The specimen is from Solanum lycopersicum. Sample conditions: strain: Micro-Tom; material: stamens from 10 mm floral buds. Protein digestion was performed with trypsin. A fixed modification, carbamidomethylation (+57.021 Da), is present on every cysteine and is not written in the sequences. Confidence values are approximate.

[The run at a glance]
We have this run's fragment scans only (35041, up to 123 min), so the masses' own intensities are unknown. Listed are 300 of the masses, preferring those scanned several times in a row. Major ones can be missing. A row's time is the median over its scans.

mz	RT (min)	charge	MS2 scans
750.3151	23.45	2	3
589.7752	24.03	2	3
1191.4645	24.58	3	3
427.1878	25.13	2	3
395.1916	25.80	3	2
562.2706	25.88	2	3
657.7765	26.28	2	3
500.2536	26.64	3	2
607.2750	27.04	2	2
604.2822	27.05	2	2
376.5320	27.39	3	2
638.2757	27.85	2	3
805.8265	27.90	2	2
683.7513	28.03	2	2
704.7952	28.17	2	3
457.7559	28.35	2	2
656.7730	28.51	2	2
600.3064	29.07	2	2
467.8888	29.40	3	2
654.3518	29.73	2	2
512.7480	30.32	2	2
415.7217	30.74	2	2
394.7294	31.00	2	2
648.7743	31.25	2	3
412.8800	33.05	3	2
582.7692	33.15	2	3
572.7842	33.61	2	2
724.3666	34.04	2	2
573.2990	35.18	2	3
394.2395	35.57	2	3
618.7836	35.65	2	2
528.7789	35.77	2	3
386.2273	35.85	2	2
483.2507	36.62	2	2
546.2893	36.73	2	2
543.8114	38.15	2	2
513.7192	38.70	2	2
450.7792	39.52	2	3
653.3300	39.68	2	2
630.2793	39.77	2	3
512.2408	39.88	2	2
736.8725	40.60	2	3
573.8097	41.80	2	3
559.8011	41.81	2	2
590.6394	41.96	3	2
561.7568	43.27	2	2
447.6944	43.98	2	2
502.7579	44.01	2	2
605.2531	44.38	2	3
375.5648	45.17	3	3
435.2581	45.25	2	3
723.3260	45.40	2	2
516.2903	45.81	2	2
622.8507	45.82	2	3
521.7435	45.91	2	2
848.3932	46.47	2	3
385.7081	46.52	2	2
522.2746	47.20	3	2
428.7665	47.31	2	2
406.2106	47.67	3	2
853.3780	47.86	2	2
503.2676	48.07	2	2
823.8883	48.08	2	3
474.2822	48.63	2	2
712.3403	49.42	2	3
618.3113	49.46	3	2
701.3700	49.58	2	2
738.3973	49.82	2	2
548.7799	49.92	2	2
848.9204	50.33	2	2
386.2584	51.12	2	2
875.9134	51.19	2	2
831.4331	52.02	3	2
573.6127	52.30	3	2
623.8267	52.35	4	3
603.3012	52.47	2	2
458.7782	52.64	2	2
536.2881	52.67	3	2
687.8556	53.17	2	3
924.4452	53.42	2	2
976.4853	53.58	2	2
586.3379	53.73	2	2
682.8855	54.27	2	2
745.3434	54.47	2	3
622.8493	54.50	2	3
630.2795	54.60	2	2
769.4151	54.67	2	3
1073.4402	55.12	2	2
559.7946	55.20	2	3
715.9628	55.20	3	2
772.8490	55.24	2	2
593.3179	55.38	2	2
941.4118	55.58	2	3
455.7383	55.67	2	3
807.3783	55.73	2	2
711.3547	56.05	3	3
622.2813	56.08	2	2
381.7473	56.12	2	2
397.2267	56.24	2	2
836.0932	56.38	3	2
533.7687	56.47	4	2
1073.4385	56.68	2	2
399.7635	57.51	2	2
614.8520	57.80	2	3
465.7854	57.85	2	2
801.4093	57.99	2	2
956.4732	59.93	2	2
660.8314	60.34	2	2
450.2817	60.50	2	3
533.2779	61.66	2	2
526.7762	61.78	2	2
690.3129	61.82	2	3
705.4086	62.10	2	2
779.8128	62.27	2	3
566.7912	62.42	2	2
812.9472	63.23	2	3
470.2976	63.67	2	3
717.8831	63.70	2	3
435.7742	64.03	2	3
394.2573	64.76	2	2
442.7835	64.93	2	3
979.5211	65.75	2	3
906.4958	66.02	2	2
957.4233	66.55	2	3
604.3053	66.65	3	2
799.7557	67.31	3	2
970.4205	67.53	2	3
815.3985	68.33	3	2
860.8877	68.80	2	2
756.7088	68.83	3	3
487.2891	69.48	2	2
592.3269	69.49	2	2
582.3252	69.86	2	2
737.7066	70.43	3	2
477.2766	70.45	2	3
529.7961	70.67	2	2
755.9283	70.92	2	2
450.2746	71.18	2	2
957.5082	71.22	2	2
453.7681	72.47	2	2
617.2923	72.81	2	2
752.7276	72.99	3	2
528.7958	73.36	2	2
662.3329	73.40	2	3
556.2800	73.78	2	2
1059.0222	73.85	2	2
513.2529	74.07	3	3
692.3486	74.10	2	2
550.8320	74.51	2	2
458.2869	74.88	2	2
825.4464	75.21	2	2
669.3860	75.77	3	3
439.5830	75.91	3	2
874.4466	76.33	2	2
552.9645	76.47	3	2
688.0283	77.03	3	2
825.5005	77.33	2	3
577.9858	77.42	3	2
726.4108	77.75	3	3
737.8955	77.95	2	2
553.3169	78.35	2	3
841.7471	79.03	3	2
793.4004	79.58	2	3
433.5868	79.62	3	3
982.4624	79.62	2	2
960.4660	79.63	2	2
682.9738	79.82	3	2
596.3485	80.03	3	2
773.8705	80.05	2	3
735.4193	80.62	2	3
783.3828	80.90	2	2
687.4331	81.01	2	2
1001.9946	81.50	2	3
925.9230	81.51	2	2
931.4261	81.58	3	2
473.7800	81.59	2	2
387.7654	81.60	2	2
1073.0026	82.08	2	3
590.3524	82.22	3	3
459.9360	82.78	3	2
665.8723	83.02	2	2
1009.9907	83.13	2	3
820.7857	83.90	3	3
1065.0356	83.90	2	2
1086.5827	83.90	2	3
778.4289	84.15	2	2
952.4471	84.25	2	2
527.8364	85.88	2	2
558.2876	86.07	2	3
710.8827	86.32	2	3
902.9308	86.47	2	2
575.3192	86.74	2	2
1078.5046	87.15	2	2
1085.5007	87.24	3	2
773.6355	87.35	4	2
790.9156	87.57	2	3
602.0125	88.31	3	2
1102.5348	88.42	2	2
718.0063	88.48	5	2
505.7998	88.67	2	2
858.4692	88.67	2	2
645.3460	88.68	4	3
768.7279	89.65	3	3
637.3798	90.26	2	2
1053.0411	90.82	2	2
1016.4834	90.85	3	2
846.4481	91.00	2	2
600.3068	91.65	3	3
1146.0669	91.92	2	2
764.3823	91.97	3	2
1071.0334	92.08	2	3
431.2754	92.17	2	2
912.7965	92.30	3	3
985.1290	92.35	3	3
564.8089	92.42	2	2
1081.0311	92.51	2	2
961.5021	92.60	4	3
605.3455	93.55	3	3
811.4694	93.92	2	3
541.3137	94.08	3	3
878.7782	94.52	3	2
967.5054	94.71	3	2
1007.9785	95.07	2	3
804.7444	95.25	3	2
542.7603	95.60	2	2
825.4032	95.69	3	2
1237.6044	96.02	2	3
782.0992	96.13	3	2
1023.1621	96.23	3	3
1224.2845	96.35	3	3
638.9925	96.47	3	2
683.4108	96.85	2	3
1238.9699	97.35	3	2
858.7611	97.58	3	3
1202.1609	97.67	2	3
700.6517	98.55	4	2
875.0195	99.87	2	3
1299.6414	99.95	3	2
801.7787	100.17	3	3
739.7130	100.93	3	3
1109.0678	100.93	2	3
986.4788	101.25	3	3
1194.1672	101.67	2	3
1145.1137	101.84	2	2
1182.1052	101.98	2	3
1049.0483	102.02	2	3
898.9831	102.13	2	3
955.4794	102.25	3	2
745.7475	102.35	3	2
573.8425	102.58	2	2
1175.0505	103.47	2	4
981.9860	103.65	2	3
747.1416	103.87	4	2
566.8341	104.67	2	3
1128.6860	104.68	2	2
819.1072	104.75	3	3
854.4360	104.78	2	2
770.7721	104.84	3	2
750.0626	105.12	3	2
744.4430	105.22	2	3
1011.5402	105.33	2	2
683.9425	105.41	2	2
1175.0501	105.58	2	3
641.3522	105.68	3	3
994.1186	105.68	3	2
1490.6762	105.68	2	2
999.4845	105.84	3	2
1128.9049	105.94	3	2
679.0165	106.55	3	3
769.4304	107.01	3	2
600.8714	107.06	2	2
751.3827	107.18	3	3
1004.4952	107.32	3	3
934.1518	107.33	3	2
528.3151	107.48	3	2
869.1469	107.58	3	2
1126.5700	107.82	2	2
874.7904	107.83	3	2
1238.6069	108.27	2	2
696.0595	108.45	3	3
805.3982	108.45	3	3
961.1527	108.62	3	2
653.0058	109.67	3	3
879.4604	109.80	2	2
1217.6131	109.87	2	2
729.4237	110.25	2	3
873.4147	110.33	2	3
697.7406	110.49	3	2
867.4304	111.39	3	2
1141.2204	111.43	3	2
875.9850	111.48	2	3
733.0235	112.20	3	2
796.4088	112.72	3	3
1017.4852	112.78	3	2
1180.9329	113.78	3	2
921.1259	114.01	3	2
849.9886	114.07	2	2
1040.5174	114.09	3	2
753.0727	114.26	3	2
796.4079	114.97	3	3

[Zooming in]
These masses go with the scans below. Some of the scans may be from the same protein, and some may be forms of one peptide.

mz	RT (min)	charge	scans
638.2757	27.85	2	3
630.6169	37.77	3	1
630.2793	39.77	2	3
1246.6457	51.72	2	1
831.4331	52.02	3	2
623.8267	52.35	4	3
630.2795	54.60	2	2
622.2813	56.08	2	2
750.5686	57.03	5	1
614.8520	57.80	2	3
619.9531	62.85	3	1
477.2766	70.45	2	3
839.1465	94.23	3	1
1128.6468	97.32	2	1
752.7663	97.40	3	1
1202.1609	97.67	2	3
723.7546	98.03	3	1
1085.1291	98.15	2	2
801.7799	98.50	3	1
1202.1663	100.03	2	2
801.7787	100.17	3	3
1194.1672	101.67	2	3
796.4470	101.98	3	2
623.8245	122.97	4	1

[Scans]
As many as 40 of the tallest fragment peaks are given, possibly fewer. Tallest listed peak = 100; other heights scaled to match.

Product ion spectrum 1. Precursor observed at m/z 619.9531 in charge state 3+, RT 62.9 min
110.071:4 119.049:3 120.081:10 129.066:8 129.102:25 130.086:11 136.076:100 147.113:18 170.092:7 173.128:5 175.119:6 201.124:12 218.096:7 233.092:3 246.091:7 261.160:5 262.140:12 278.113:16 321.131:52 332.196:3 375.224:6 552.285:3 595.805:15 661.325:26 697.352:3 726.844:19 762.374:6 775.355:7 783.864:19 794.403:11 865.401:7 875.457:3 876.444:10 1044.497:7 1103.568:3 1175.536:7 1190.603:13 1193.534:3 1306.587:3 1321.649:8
Match: GAYNMMSNLSREELDK
How sure: secure
From: Threonine dehydratase 2 biosynthetic, chloroplastic (TD2, P25306)
Explained peaks: b2 129.066, y1-H2O 129.102, y1-NH3 130.086, imm. Y 136.076, y1 147.113, internal LS-CO 173.128, internal LS 201.124, internal NM-CO 218.096, internal NM 246.091, y2 262.140, internal YN 278.113, y3 375.224, y9^2 552.285, y10^2 595.805, y11^2 661.325, y12^2 726.844, y13-NH3^2 775.355, y13^2 783.864, y14^2 865.401, y7 876.444, y9 1103.568, y10 1190.603, y11 1321.649

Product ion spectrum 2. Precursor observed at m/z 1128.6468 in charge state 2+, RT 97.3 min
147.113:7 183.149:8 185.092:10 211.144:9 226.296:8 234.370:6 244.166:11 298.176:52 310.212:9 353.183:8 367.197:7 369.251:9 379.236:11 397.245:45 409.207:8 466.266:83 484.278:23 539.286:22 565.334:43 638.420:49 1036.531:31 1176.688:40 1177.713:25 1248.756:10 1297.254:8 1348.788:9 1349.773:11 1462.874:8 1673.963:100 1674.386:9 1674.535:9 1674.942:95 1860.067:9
Match: SPIVSVPDITAPVENVPAILPK
How sure: probable
From: Threonine dehydratase 2 biosynthetic, chloroplastic (TD2, P25306)
Explained peaks: y1 147.113, internal PI-CO 183.149, b2 185.092, internal PI 211.144, y2 244.166, b3 298.176, internal PIV 310.212, a4 369.251, b4-H2O 379.236, b4 397.245, b5-H2O 466.266, b5 484.278, internal PVENV 539.286, b6-H2O 565.334, y6 638.420, y11 1176.688, y13 1348.788, y16 1673.963, y18 1860.067

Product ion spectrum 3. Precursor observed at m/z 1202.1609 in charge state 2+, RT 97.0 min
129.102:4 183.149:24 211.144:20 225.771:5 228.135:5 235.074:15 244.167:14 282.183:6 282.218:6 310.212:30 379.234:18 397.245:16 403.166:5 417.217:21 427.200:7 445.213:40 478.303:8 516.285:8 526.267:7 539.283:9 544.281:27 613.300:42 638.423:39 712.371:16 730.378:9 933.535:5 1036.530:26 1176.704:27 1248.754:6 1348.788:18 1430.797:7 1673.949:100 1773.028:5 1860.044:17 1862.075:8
Relative to scan 2, this peptide measures about 147.03 Da heavier. Shared peaks include that scan's y2, y6, y11, y13, y16 and y18. Moved by the same mass: scan 2's b3 to 445.213 (b4 here), b4 to 544.281 (b5 here).
Match: M(+15.99)SPIVSVPDITAPVENVPAILPK
How sure: probable
From: Threonine dehydratase 2 biosynthetic, chloroplastic (TD2, P25306)
Explained peaks: y1-H2O 129.102, internal PI-CO 183.149, internal PI 211.144, b2 235.074, y2 244.167, internal PAI 282.183, internal PIV 310.212, internal SPIV 397.245, a4 417.217, b4-H2O 427.200, b4 445.213, a5 516.285, b5-H2O 526.267, internal PVENV 539.283, b5 544.281, b6-H2O 613.300, y6 638.423, b7-H2O 712.371, b7 730.378, y11 1176.704, y13 1348.788, y16 1673.949, y17 1773.028, y18 1860.044

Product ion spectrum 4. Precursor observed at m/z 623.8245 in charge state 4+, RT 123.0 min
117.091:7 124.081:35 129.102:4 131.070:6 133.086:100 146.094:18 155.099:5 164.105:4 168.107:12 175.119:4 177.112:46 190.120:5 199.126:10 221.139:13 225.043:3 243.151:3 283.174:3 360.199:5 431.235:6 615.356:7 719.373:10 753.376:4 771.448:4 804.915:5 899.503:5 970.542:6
Match: EELDKGVITASAGNHAQGVALAGQR
How sure: probable
From: Threonine dehydratase 2 biosynthetic, chloroplastic (TD2, P25306)
Explained peaks: y1 175.119, y3 360.199, y4 431.235, y6 615.356, b7-H2O 753.376, y8 771.448, y17^2 804.915, y9 899.503, y10 970.542

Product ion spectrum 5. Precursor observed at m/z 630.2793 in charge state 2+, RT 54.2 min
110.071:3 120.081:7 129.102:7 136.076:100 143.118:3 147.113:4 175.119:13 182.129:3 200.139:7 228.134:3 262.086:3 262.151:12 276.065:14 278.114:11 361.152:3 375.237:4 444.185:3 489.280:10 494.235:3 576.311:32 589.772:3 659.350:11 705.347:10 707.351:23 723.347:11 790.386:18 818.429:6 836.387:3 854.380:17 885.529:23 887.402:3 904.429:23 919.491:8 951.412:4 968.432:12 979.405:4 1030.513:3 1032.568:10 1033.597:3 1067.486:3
Match: GAYNMM(+15.99)SNLSR
How sure: uncertain
Competing matches: GAYNM(+15.99)MSNLSR [uncertain]
From: Threonine dehydratase 2 biosynthetic, chloroplastic (TD2, P25306)
Explained peaks (best match): imm. Y 136.076, y1 175.119, internal NL-CO 200.139, internal NL 228.134, y2 262.151, internal YN 278.114, y3 375.237, y4 489.280, y5 576.311, y6-CH4SO 659.350, y6 723.347, y7-CH4SO 790.386, y7-H2O 836.387, y7 854.380, y8-CH4SO 904.429, y8-NH3 951.412, y8 968.432

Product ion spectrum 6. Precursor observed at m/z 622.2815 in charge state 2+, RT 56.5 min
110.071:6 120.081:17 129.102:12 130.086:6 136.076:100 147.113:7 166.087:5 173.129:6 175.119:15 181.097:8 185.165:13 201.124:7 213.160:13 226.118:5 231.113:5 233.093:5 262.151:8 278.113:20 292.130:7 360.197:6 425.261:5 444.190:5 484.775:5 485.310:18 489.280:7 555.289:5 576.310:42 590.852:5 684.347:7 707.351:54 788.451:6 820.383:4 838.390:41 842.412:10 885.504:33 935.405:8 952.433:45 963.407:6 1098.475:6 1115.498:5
Compared with scan 1, the neutral mass is about 614.29 Da lighter. Moved by the same mass: that scan's y7 to 262.151 (y2 here), y9 to 489.280 (y4 here), y10 to 576.310 (y5 here), y11 to 707.351 (y6 here).
Match: GAYNMMSNLSR
How sure: secure
From: Threonine dehydratase 2 biosynthetic, chloroplastic (TD2, P25306)
Explained peaks: imm. Y 136.076, internal LS-CO 173.129, y1 175.119, internal LS 201.124, y2 262.151, internal YN 278.113, b3 292.130, y4 489.280, y5 576.310, y6 707.351, y7-H2O 820.383, y7 838.390, y8-NH3 935.405, y8 952.433, y9-NH3 1098.475, y9 1115.498

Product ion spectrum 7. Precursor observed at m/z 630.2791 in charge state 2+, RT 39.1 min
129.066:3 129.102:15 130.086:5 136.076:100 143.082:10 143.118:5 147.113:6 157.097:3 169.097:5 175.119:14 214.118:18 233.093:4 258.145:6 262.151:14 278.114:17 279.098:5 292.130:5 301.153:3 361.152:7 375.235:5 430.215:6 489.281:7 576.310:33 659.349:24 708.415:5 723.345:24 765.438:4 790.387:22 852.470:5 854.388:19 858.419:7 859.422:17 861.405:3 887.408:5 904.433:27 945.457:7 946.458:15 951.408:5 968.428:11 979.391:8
Against scan 6, this peptide measures about 16.00 Da heavier. Shared peaks include scan 6's b3, y1, y2, y4 and y5. Shifted by that mass: scan 6's y6 to 723.345, y7 to 854.388, y8 to 968.428.
Match: GAYNMM(+15.99)SNLSR
How sure: secure
From: Threonine dehydratase 2 biosynthetic, chloroplastic (TD2, P25306)
Explained peaks: b2 129.066, imm. Y 136.076, y1 175.119, y2 262.151, internal YN 278.114, b3 292.130, y3 375.235, y4 489.281, y5 576.310, y6-CH4SO 659.349, y6 723.345, y7-CH4SO 790.387, y7 854.388, y8-CH4SO 904.433, y8-NH3 951.408, y8 968.428

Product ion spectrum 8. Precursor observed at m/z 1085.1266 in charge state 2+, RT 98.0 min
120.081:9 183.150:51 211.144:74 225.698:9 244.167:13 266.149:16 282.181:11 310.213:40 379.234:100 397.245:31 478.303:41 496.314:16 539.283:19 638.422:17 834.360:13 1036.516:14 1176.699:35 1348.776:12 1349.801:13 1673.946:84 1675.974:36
Against scan 2, the neutral mass is about 87.04 Da lighter. The peaks in common include scan 2's y2, y6, y11, y13 and y16. Shifted by that mass: scan 2's b4 to 310.213 (b3 here), b5 to 397.245 (b4 here).
Match: PIVSVPDITAPVENVPAILPK
How sure: probable
From: Threonine dehydratase 2 biosynthetic, chloroplastic (TD2, P25306)
Explained peaks: a2 183.150, b2 211.144, y2 244.167, internal PAI 282.181, b3 310.213, b4-H2O 379.234, b4 397.245, b5-H2O 478.303, b5 496.314, internal PVENV 539.283, y6 638.422, y11 1176.699, y13 1348.776, y16 1673.946

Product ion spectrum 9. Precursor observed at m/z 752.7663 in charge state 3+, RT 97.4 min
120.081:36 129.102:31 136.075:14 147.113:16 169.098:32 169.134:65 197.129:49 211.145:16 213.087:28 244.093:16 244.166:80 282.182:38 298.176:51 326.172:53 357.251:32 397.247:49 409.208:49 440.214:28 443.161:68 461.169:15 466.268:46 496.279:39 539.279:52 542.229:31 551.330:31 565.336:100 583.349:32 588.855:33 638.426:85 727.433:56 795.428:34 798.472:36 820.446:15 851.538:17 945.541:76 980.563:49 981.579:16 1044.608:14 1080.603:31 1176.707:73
Same neutral mass as scan 2, at another charge and at about the same time. Shared peaks include scan 2's b3, b4, y1, y2, y6 and y11.
Match: SPIVSVPDITAPVENVPAILPK
How sure: secure
From: Threonine dehydratase 2 biosynthetic, chloroplastic (TD2, P25306)
Explained peaks: y1-H2O 129.102, y1 147.113, internal AP 169.098, internal VP-CO 169.134, internal VP 197.129, internal PI 211.145, internal PD 213.087, internal EN 244.093, y2 244.166, internal PAI 282.182, b3 298.176, internal PDI 326.172, y3 357.251, b4 397.247, internal PVEN 440.214, b5-H2O 466.268, b6-H2O 565.336, b6 583.349, y11^2 588.855, y6 638.426, b8 795.428, y8 851.538, b11 1080.603, y11 1176.707

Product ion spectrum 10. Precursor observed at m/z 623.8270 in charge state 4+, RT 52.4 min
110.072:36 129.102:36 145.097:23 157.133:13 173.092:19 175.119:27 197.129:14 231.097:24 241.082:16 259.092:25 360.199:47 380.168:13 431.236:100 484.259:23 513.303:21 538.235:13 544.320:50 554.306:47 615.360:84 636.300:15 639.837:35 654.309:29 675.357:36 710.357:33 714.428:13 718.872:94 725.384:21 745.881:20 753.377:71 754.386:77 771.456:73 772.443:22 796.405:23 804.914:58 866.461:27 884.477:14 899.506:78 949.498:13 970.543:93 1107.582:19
Same precursor as scan 4, but 71 min earlier. Recurring here: scan 4's y1, y3, y4, y6, y8, y9, y10 and y17^2.
Match: EELDKGVITASAGNHAQGVALAGQR
How sure: secure
From: Threonine dehydratase 2 biosynthetic, chloroplastic (TD2, P25306)
Explained peaks: imm. H 110.072, internal TA-CO 145.097, internal TA 173.092, y1 175.119, a2 231.097, b2-H2O 241.082, b2 259.092, y3 360.199, internal AGNH 380.168, y4 431.236, b9-H2O^2 484.259, y5 544.320, y11^2 554.306, y6 615.360, y13^2 639.837, b6-H2O 654.309, y14^2 675.357, y15-NH3^2 710.357, y7 714.428, y15^2 718.872, y16-NH3^2 745.881, b7-H2O 753.377, y16^2 754.386, y8 771.456, y17-NH3^2 796.405, y17^2 804.914, b8-H2O 866.461, b8 884.477, y9 899.506, y10 970.543

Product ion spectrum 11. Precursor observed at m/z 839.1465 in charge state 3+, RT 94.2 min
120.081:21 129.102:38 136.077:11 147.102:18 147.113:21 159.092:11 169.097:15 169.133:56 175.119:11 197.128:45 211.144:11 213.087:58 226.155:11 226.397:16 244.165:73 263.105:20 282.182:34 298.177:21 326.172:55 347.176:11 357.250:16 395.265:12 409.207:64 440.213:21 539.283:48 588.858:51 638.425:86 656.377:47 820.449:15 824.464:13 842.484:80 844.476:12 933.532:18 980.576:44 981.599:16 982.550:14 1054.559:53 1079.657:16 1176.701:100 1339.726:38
Against scan 2, the neutral mass is about 259.14 Da heavier. Shared peaks include scan 2's y1, y2, y6 and y11. Moved by the same mass: that scan's b4 to 656.377 (b6 here).
Match: KMSPIVSVPDITAPVENVPAILPK
How sure: probable
From: Threonine dehydratase 2 biosynthetic, chloroplastic (TD2, P25306)
Explained peaks: y1-H2O 129.102, y1 147.113, internal AP 169.097, internal VP-CO 169.133, internal VP 197.128, internal PI 211.144, internal PD 213.087, y2-H2O 226.155, y2 244.165, internal PAI 282.182, internal SPI 298.177, internal PDI 326.172, b3 347.176, y3 357.250, internal PAIL 395.265, internal PVEN 440.213, internal PVENV 539.283, y11^2 588.858, y6 638.425, b6 656.377, b8-H2O 824.464, b8 842.484, y9 980.576, b10 1054.559, y10 1079.657, y11 1176.701, b13 1339.726

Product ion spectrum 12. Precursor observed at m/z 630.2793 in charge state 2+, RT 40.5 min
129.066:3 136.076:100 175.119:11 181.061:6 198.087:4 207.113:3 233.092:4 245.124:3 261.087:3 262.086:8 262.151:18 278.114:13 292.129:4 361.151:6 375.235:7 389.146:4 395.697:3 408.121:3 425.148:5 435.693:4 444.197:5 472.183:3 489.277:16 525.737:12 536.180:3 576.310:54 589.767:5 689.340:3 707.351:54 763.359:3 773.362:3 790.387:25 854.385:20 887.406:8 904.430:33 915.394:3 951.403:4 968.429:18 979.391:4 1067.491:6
Same precursor as scan 7. A modification may sit on another residue here, which would move the fragments between the two sites. Recurring here: that scan's b3, y1, y2, y3, y4, y5, y7 and y8.
Match: GAYNM(+15.99)MSNLSR
How sure: secure
From: Threonine dehydratase 2 biosynthetic, chloroplastic (TD2, P25306)
Explained peaks: b2 129.066, imm. Y 136.076, y1 175.119, y2-NH3 245.124, internal NM(+15.99) 262.086, y2 262.151, internal YN 278.114, b3 292.129, y3 375.235, b4-NH3 389.146, internal YNM(+15.99) 425.148, y4 489.277, b5-NH3 536.180, y5 576.310, y6-H2O 689.340, y6 707.351, y7-CH4SO 790.387, y7 854.385, y8-CH4SO 904.430, y8-NH3 951.403, y8 968.429, y9-CH4SO 1067.491

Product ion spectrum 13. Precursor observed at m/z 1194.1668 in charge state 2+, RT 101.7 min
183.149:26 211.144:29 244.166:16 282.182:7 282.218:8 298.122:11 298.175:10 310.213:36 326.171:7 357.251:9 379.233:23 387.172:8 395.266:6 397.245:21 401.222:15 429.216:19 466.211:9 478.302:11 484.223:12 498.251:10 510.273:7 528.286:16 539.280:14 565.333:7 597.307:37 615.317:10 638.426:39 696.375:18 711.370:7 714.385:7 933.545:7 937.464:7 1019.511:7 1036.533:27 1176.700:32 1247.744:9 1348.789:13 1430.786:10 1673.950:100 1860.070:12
Relative to scan 3, this peptide measures about 15.99 Da lighter. Shared peaks include that scan's y2, y6, y11, y13, y16 and y18. Moved by the same mass: that scan's b4 to 429.216, b5 to 528.286, b7 to 714.385.
Match: MSPIVSVPDITAPVENVPAILPK
How sure: probable
From: Threonine dehydratase 2 biosynthetic, chloroplastic (TD2, P25306)
Explained peaks: internal PI-CO 183.149, internal PI 211.144, y2 244.166, internal PAI 282.182, b3-H2O 298.122, internal SPI 298.175, internal PIV 310.213, internal PDI 326.171, y3 357.251, internal PAIL 395.266, internal SPIV 397.245, a4 401.222, b4 429.216, b5-H2O 510.273, b5 528.286, internal PVENV 539.280, b6-H2O 597.307, b6 615.317, y6 638.426, b7-H2O 696.375, b7 714.385, y11 1176.700, y12 1247.744, y13 1348.789, y16 1673.950, y18 1860.070

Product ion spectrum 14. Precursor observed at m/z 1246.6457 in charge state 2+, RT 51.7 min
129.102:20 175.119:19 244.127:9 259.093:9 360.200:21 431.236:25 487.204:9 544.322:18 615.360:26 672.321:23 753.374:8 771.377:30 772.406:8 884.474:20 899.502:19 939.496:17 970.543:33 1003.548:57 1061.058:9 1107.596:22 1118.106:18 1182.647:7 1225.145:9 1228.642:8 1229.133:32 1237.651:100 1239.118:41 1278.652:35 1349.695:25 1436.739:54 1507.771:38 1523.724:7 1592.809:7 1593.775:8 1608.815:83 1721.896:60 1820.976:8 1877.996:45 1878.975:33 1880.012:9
Same neutral mass as scan 10, at another charge. Recurring here: scan 10's b8, y1, y3, y4, y5, y6, y9 and y10.
Match: EELDKGVITASAGNHAQGVALAGQR
How sure: secure
From: Threonine dehydratase 2 biosynthetic, chloroplastic (TD2, P25306)
Explained peaks: y1 175.119, internal DK 244.127, b2 259.093, y3 360.200, y4 431.236, b4 487.204, y5 544.322, y6 615.360, b6 672.321, b7-H2O 753.374, b7 771.377, b8 884.474, y9 899.502, y20^2 939.496, y10 970.543, y21^2 1003.548, y22^2 1061.058, y11 1107.596, precursor-H2O^2 1237.651, y13 1278.652, y14 1349.695, y15 1436.739, y16 1507.771, b16 1593.775, y17 1608.815, y18 1721.896, y19 1820.976, y20 1877.996

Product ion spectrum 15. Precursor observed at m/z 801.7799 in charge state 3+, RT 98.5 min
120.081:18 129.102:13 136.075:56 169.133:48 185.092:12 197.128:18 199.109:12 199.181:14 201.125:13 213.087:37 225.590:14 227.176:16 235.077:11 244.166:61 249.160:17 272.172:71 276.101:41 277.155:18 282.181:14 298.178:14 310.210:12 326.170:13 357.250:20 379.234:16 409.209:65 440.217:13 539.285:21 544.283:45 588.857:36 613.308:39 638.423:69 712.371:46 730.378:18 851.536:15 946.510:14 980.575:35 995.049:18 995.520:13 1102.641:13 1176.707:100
The same neutral mass as scan 3, at another charge, but 2 min later. Recurring here: scan 3's b2, b5, b7, y2, y6 and y11.
Match: M(+15.99)SPIVSVPDITAPVENVPAILPK
How sure: probable
From: Threonine dehydratase 2 biosynthetic, chloroplastic (TD2, P25306)
Explained peaks: y1-H2O 129.102, internal VP-CO 169.133, internal SP 185.092, internal VP 197.128, internal IL-CO 199.181, internal PD 213.087, internal IL 227.176, b2 235.077, y2 244.166, internal PAI 282.181, internal SPI 298.178, internal PDI 326.170, y3 357.250, internal PVEN 440.217, internal PVENV 539.285, b5 544.283, y11^2 588.857, b6-H2O 613.308, y6 638.423, b7-H2O 712.371, b7 730.378, y8 851.536, y9 980.575, y11 1176.707

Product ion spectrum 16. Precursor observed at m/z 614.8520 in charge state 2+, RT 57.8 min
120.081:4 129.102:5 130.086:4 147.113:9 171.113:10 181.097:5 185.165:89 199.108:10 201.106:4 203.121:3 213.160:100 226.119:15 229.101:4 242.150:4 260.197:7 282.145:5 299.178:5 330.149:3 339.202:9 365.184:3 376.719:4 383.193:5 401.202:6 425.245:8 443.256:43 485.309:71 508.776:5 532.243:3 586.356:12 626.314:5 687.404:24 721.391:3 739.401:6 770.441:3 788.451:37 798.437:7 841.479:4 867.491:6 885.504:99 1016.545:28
Match: IVMPTTTPQIK
How sure: secure
From: Threonine dehydratase 2 biosynthetic, chloroplastic (TD2, P25306)
Explained peaks: y1-H2O 129.102, y1-NH3 130.086, y1 147.113, internal PT-CO 171.113, internal PT-H2O 181.097, a2 185.165, internal PT 199.108, internal MP-CO 201.106, b2 213.160, internal PQ 226.119, internal MP 229.101, internal QI 242.150, y2 260.197, internal MPT 330.149, internal PQI 339.202, internal PTTT 401.202, y8^2 443.256, y4 485.309, y9^2 508.776, y5 586.356, internal PTTTPQ 626.314, y6 687.404, y7-H2O 770.441, y7 788.451, y8-H2O 867.491, y8 885.504, y9 1016.545

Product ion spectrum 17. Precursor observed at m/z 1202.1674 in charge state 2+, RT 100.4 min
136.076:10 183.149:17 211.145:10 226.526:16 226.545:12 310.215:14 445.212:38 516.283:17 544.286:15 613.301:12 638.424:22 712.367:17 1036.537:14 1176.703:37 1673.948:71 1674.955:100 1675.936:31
Same neutral mass as scan 15, in a different charge state, but 2 min later. Shared peaks include scan 15's b5, y6 and y11.
Match: M(+15.99)SPIVSVPDITAPVENVPAILPK
How sure: uncertain
From: Threonine dehydratase 2 biosynthetic, chloroplastic (TD2, P25306), if the peptide is right
Explained peaks: internal PI-CO 183.149, internal PI 211.145, internal PIV 310.215, b4 445.212, a5 516.283, b5 544.286, b6-H2O 613.301, y6 638.424, b7-H2O 712.367, y11 1176.703, y16 1673.948, y16 13C 1674.955

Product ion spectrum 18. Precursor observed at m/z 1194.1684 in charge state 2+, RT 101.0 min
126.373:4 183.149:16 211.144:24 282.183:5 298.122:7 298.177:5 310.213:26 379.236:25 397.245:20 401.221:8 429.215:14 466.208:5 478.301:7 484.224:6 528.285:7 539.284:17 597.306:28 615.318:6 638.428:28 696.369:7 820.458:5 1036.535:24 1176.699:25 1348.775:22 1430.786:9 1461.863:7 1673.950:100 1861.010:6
Same precursor as scan 13. The peaks in common include that scan's b4, b5, b6, y6, y11, y13 and y16.
Match: MSPIVSVPDITAPVENVPAILPK
How sure: probable
From: Threonine dehydratase 2 biosynthetic, chloroplastic (TD2, P25306)
Explained peaks: internal PI-CO 183.149, internal PI 211.144, internal PAI 282.183, b3-H2O 298.122, internal SPI 298.177, internal PIV 310.213, internal SPIV 397.245, a4 401.221, b4 429.215, b5 528.285, internal PVENV 539.284, b6-H2O 597.306, b6 615.318, y6 638.428, b7-H2O 696.369, y11 1176.699, y13 1348.775, y14 1461.863, y16 1673.950

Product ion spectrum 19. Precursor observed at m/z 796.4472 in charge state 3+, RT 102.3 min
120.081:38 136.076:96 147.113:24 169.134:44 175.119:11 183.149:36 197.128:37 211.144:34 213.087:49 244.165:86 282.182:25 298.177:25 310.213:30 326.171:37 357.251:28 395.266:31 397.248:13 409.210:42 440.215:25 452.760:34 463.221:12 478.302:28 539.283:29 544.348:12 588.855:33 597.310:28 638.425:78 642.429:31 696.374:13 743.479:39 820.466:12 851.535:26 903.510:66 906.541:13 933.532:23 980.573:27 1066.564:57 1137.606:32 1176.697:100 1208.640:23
Same neutral mass as scan 13, in a different charge state. Recurring here: that scan's y2, y3, y6 and y11.
Match: MSPIVSVPDITAPVENVPAILPK
How sure: probable
From: Threonine dehydratase 2 biosynthetic, chloroplastic (TD2, P25306)
Explained peaks: y1 147.113, y2 244.165, internal PAI 282.182, internal SPI 298.177, internal PIV 310.213, internal PDI 326.171, y3 357.251, internal PAIL 395.266, internal SPIV 397.248, internal PVEN 440.215, internal PVENV 539.283, y11^2 588.855, b6-H2O 597.310, y6 638.425, b7-H2O 696.374, y8 851.535, y9 980.573, y11 1176.697
Apparently also in the isolation window: YGLEVGLTNYAAAYCTGLLLAR (3+, m/z 797.08): y1 175.119, b4 463.221, y6 642.429, y7 743.479, y8 903.510, y9 1066.564, y10 1137.606, y11 1208.640

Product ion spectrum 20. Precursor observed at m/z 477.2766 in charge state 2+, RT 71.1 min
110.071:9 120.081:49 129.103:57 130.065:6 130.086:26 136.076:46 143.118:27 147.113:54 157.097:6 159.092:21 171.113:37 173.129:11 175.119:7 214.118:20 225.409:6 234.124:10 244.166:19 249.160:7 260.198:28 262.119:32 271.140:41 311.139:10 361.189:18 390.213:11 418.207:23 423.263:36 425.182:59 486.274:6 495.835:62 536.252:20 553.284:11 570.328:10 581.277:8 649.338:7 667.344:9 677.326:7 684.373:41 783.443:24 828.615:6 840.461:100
Match: LGVNFYIK
How sure: secure
From: Threonine dehydratase 2 biosynthetic, chloroplastic (TD2, P25306)
Explained peaks: imm. F 120.081, y1-H2O 129.103, y1-NH3 130.086, imm. Y 136.076, a2 143.118, y1 147.113, internal GV 157.097, b2 171.113, internal VN 214.118, internal NF-CO 234.124, y2 260.198, internal NF 262.119, internal GVN 271.140, internal FY 311.139, internal VNF 361.189, internal GVNF 418.207, y3 423.263, internal NFY 425.182, y4 570.328, y5-NH3 667.344, b6-NH3 677.326, y5 684.373, y6 783.443, y7 840.461

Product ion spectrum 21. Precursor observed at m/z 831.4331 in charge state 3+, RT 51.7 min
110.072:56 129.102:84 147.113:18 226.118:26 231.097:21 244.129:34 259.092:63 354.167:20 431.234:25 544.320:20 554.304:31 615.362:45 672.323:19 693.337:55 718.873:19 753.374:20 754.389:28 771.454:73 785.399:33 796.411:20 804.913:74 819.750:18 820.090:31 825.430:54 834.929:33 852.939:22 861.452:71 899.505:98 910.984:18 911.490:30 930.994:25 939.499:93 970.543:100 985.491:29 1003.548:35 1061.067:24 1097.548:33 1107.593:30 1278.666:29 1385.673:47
The same neutral mass as scan 14, in a different charge state and at about the same time. Shared peaks include scan 14's y6, y9, y10, y11, y13, y20^2, y21^2 and y22^2.
Match: EELDKGVITASAGNHAQGVALAGQR
How sure: secure
From: Threonine dehydratase 2 biosynthetic, chloroplastic (TD2, P25306)
Explained peaks: imm. H 110.072, a2 231.097, internal DK 244.129, b2 259.092, b3-H2O 354.167, y4 431.234, y5 544.320, y11^2 554.304, y6 615.362, b6 672.323, b14^2 693.337, y15^2 718.873, b7-H2O 753.374, y16^2 754.389, y8 771.454, y17-NH3^2 796.411, y17^2 804.913, precursor-H2O^3 825.430, y18-NH3^2 852.939, y18^2 861.452, y9 899.505, y19^2 910.984, y19^2 13C 911.490, y20-NH3^2 930.994, y20^2 939.499, y10 970.543, y21^2 1003.548, y22^2 1061.067, y11 1107.593, y13 1278.666, b14 1385.673

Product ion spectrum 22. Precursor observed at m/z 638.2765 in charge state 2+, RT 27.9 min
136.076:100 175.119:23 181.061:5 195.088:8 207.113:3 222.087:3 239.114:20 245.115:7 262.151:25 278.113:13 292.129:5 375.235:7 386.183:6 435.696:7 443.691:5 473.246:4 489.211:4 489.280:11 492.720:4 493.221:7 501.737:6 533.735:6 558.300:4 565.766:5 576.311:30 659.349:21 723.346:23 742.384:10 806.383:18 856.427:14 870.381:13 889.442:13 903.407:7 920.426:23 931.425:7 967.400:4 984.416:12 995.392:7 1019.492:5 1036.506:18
Compared with scan 12, the neutral mass is about 15.99 Da heavier. The peaks in common include scan 12's b3, y1, y2, y3, y4 and y5. Shifted by that mass: that scan's y6 to 723.346, y7 to 870.381, y8 to 984.416.
Match: GAYNM(+15.99)M(+15.99)SNLSR
How sure: secure
From: Threonine dehydratase 2 biosynthetic, chloroplastic (TD2, P25306)
Explained peaks: imm. Y 136.076, y1 175.119, y2 262.151, internal YN 278.113, b3 292.129, y3 375.235, y7^2 435.696, b5-CH4SO 489.211, y4 489.280, y8^2 492.720, y5-H2O 558.300, y5 576.311, y6-CH4SO 659.349, y6 723.346, y7-CH4SO 806.383, y7 870.381, y8-CH4SO 920.426, y8-NH3 967.400, y8 984.416

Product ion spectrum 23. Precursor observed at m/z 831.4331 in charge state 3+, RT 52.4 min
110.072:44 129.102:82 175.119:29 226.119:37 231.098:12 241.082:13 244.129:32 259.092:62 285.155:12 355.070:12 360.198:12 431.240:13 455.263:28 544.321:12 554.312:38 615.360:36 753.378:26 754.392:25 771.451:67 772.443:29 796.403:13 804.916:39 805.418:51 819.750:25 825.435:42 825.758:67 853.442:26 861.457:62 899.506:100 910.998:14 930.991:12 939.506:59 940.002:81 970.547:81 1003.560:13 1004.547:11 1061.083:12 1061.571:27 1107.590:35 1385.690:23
The same precursor as scan 21. Recurring here: scan 21's y11^2, y16^2, y17^2, y18^2, y19^2, y20^2, y21^2 and y22^2.
Match: EELDKGVITASAGNHAQGVALAGQR
How sure: secure
From: Threonine dehydratase 2 biosynthetic, chloroplastic (TD2, P25306)
Explained peaks: imm. H 110.072, y1 175.119, a2 231.098, b2-H2O 241.082, internal DK 244.129, b2 259.092, internal QGV 285.155, y3 360.198, y4 431.240, y5 544.321, y11^2 554.312, y6 615.360, b7-H2O 753.378, y16^2 754.392, y8 771.451, y17-NH3^2 796.403, y17^2 804.916, y17^2 13C 805.418, precursor-H2O^3 825.435, precursor-NH3^3 825.758, y18^2 861.457, y9 899.506, y19^2 910.998, y20-NH3^2 930.991, y20^2 939.506, y20^2 13C 940.002, y10 970.547, y21^2 1003.560, y22^2 1061.083, y11 1107.590, b14 1385.690

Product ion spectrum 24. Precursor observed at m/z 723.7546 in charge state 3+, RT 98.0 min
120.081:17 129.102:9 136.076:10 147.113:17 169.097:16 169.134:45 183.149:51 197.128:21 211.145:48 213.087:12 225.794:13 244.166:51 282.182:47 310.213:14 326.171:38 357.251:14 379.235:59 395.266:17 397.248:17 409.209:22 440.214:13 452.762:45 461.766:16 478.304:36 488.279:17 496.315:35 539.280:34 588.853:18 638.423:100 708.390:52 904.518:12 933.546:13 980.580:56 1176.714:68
Same neutral mass as scan 8, at another charge and at about the same time. The peaks in common include that scan's b2, b3, b4, b5, y2, y6 and y11.
Match: PIVSVPDITAPVENVPAILPK
How sure: secure
From: Threonine dehydratase 2 biosynthetic, chloroplastic (TD2, P25306)
Explained peaks: y1-H2O 129.102, y1 147.113, internal AP 169.097, internal VP-CO 169.134, a2 183.149, internal VP 197.128, b2 211.145, internal PD 213.087, y2 244.166, internal PAI 282.182, b3 310.213, internal PDI 326.171, y3 357.251, b4-H2O 379.235, internal PAIL 395.266, b4 397.248, internal PVEN 440.214, b5-H2O 478.304, b5 496.315, internal PVENV 539.280, y11^2 588.853, y6 638.423, b7 708.390, b9-H2O 904.518, y9 980.580, y11 1176.714

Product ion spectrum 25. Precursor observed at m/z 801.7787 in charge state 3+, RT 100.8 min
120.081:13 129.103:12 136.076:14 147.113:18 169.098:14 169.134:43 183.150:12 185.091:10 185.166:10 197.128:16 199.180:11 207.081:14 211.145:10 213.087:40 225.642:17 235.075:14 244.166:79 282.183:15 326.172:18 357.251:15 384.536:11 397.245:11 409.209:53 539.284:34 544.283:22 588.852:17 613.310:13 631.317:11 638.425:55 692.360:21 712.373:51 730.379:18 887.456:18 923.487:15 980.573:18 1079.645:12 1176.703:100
The same precursor as scan 15, but 2 min later. Recurring here: that scan's b5, b7, y2, y3, y6, y9, y11 and y11^2.
Match: M(+15.99)SPIVSVPDITAPVENVPAILPK
How sure: secure
From: Threonine dehydratase 2 biosynthetic, chloroplastic (TD2, P25306)
Explained peaks: y1-H2O 129.103, y1 147.113, internal AP 169.098, internal VP-CO 169.134, internal PI-CO 183.150, internal SP 185.091, internal VP 197.128, a2 207.081, internal PI 211.145, internal PD 213.087, b2 235.075, y2 244.166, internal PAI 282.183, internal PDI 326.172, y3 357.251, internal SPIV 397.245, internal PVENV 539.284, b5 544.283, y11^2 588.852, b6-H2O 613.310, b6 631.317, y6 638.425, b7-H2O 712.373, b7 730.379, y9 980.573, y10 1079.645, y11 1176.703

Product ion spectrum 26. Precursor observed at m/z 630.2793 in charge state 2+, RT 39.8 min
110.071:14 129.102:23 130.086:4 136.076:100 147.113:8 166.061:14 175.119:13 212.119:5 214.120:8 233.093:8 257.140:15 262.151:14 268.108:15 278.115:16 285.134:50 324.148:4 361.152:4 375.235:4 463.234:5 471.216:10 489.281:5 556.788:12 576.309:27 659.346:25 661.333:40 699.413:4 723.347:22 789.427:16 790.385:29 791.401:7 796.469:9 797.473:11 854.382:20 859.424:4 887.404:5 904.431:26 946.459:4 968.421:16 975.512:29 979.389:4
Same precursor as scan 12. A modification may sit on another residue here, which would move the fragments between the two sites. Recurring here: that scan's y1, y2, y3, y4, y5, y7 and y8.
Match: GAYNMM(+15.99)SNLSR
How sure: secure
From: Threonine dehydratase 2 biosynthetic, chloroplastic (TD2, P25306)
Explained peaks: imm. Y 136.076, y1 175.119, y2 262.151, y3 375.235, y4 489.281, y5 576.309, y6-CH4SO 659.346, y6 723.347, y7-CH4SO 790.385, y7 854.382, y8-CH4SO 904.431, y8 968.421

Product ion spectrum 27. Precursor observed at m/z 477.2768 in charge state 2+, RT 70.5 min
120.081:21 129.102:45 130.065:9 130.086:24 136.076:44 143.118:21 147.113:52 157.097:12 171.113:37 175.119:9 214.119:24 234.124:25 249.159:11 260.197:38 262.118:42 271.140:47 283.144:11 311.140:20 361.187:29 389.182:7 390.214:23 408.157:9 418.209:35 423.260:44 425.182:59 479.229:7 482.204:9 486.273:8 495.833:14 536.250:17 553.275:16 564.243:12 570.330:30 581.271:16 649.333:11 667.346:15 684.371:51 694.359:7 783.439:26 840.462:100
The same precursor as scan 20. Recurring here: scan 20's b2, y1, y2, y3, y4, y5, y6 and y7.
Match: LGVNFYIK
How sure: secure
From: Threonine dehydratase 2 biosynthetic, chloroplastic (TD2, P25306)
Explained peaks: imm. F 120.081, y1-H2O 129.102, y1-NH3 130.086, imm. Y 136.076, a2 143.118, y1 147.113, internal GV 157.097, b2 171.113, internal VN 214.119, internal NF-CO 234.124, y2 260.197, internal NF 262.118, internal GVN 271.140, internal FY-CO 283.144, internal FY 311.140, internal VNF 361.187, internal GVNF 418.209, y3 423.260, internal NFY 425.182, y4 570.330, y5-NH3 667.346, y5 684.371, b6 694.359, y6 783.439, y7 840.462

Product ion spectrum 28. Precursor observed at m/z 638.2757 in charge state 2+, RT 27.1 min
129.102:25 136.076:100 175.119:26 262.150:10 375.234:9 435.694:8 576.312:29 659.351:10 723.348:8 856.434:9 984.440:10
Same precursor as scan 22. Shared peaks include that scan's y1, y2, y3, y5, y6 and y7^2.
Match: GAYNM(+15.99)M(+15.99)SNLSR
How sure: secure
From: Threonine dehydratase 2 biosynthetic, chloroplastic (TD2, P25306)
Explained peaks: imm. Y 136.076, y1 175.119, y2 262.150, y3 375.234, y7^2 435.694, y5 576.312, y6-CH4SO 659.351, y6 723.348

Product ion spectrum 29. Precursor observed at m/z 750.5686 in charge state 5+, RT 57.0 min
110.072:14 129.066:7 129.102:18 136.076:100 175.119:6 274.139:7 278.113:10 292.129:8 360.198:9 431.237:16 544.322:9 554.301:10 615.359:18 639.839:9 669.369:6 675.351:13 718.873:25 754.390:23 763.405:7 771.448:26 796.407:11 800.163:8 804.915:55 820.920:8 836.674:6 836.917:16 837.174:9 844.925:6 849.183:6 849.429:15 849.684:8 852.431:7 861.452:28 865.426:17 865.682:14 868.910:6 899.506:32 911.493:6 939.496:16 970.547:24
Relative to scan 12, this peptide measures about 2489.26 Da heavier. The peaks in common include that scan's b2, b3 and y1.
Match: GAYNM(+15.99)M(+15.99)SNLSREELDKGVITASAGNHAQGVALAGQR
How sure: secure
From: Threonine dehydratase 2 biosynthetic, chloroplastic (TD2, P25306)
Explained peaks: imm. H 110.072, b2 129.066, imm. Y 136.076, y1 175.119, internal YN 278.113, b3 292.129, y3 360.198, y4 431.237, y5 544.322, y11^2 554.301, y6 615.359, y13^2 639.839, y21^3 669.369, y14^2 675.351, y15^2 718.873, y16^2 754.390, y8 771.448, y17-NH3^2 796.407, y17^2 804.915, y18^2 861.452, y9 899.506, y20^2 939.496, y10 970.547

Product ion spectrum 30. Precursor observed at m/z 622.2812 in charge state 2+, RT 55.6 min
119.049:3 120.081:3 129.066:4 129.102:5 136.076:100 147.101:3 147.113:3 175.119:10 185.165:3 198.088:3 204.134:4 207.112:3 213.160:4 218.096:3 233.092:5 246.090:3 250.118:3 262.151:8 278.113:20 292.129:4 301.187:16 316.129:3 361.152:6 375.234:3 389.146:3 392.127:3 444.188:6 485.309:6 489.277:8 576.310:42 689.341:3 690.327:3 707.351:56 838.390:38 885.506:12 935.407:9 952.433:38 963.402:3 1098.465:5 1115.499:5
The same precursor as scan 6. The peaks in common include scan 6's y1, y2, y4, y5, y6, y7, y8 and y9.
Match: GAYNMMSNLSR
How sure: secure
From: Threonine dehydratase 2 biosynthetic, chloroplastic (TD2, P25306)
Explained peaks: b2 129.066, imm. Y 136.076, y1 175.119, internal NM-CO 218.096, internal NM 246.090, internal YN-CO 250.118, y2 262.151, internal YN 278.113, b3 292.129, y3 375.234, b4-NH3 389.146, y4 489.277, y5 576.310, y6-H2O 689.341, y6-NH3 690.327, y6 707.351, y7 838.390, y8-NH3 935.407, y8 952.433, y9-NH3 1098.465, y9 1115.499

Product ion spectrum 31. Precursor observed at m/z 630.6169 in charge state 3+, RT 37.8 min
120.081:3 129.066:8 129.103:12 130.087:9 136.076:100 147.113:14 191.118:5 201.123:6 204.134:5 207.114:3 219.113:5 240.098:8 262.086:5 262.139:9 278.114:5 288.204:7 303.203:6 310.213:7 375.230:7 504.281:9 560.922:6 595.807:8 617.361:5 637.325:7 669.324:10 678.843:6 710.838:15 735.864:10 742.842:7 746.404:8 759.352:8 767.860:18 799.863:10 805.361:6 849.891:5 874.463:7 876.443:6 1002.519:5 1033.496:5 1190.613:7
Against scan 1, this peptide measures about 31.99 Da heavier. Recurring here: scan 1's b2, y1, y2, y7, y10 and y10^2. Moved by the same mass, divided by the ion's charge: scan 1's y12^2 to 742.842, y13^2 to 799.863.
Match: GAYNM(+15.99)M(+15.99)SNLSREELDK
How sure: secure
From: Threonine dehydratase 2 biosynthetic, chloroplastic (TD2, P25306)
Explained peaks: b2 129.066, y1-H2O 129.103, y1-NH3 130.087, imm. Y 136.076, y1 147.113, internal LS 201.123, internal NM(+15.99) 262.086, y2 262.139, internal YN 278.114, y10^2 595.807, y11-CH4SO^2 637.325, y11^2 669.324, y12-CH4SO^2 710.838, y12^2 742.842, y13-CH4SO^2 767.860, y13^2 799.863, y7 876.443, y10 1190.613

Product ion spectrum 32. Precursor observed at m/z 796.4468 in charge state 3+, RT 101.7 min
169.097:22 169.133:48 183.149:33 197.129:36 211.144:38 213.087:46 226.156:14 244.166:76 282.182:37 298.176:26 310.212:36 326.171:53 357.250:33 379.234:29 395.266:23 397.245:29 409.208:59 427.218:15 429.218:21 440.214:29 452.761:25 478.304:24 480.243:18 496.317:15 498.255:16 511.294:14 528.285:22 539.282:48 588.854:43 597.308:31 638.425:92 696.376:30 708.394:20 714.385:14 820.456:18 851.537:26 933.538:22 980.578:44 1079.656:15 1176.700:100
Same neutral mass as scan 13, at another charge and at about the same time. The peaks in common include that scan's b4, b5, b7, y2, y3, y6 and y11.
Match: MSPIVSVPDITAPVENVPAILPK
How sure: probable
From: Threonine dehydratase 2 biosynthetic, chloroplastic (TD2, P25306)
Explained peaks: internal AP 169.097, internal VP-CO 169.133, internal PI-CO 183.149, internal VP 197.129, internal PI 211.144, internal PD 213.087, y2-H2O 226.156, y2 244.166, internal PAI 282.182, internal SPI 298.176, internal PIV 310.212, internal PDI 326.171, y3 357.250, internal PAIL 395.266, internal SPIV 397.245, internal PDIT 427.218, b4 429.218, internal PVEN 440.214, internal PIVSV 496.317, internal PDITA 498.255, b5 528.285, internal PVENV 539.282, y11^2 588.854, b6-H2O 597.308, y6 638.425, b7-H2O 696.376, b7 714.385, y8 851.537, y9 980.578, y10 1079.656, y11 1176.700

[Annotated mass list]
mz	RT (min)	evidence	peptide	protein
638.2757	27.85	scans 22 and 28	GAYNM(+15.99)M(+15.99)SNLSR	TD2
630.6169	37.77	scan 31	GAYNM(+15.99)M(+15.99)SNLSREELDK	TD2
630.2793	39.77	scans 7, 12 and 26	GAYNM(+15.99)MSNLSR	TD2
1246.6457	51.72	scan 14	EELDKGVITASAGNHAQGVALAGQR	TD2
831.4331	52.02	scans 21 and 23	EELDKGVITASAGNHAQGVALAGQR	TD2
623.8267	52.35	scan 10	EELDKGVITASAGNHAQGVALAGQR	TD2
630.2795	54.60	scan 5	GAYNMM(+15.99)SNLSR (site uncertain)	TD2
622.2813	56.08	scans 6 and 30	GAYNMMSNLSR	TD2
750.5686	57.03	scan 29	GAYNM(+15.99)M(+15.99)SNLSREELDKGVITASAGNHAQGVALAGQR	TD2
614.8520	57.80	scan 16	IVMPTTTPQIK	TD2
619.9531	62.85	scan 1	GAYNMMSNLSREELDK	TD2
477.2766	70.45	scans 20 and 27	LGVNFYIK	TD2
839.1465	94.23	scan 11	KMSPIVSVPDITAPVENVPAILPK	TD2
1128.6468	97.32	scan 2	SPIVSVPDITAPVENVPAILPK	TD2
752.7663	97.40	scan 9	SPIVSVPDITAPVENVPAILPK	TD2
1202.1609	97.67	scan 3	M(+15.99)SPIVSVPDITAPVENVPAILPK	TD2
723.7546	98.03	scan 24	PIVSVPDITAPVENVPAILPK	TD2
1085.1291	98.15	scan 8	PIVSVPDITAPVENVPAILPK	TD2
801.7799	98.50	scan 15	M(+15.99)SPIVSVPDITAPVENVPAILPK	TD2
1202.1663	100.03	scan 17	M(+15.99)SPIVSVPDITAPVENVPAILPK (uncertain)	TD2, if the peptide is right
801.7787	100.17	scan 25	M(+15.99)SPIVSVPDITAPVENVPAILPK	TD2
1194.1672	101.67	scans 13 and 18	MSPIVSVPDITAPVENVPAILPK	TD2
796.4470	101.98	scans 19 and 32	MSPIVSVPDITAPVENVPAILPK	TD2
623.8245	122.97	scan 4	EELDKGVITASAGNHAQGVALAGQR	TD2

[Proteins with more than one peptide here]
- Scans 1, 2, 3, 4, 5, 6, 7, 8, 9, 10, 11, 12, 13, 14, 15, 16, 18, 19, 20, 21, 22, 23, 24, 25, 26, 27, 28, 29, 30, 31 and 32: 10 peptides of Threonine dehydratase 2 biosynthetic, chloroplastic (TD2, P25306). These scans cover residues 52-75, 125-132, 146-181 and 188-198 of its 595 residues. Scan 17 may belong here too.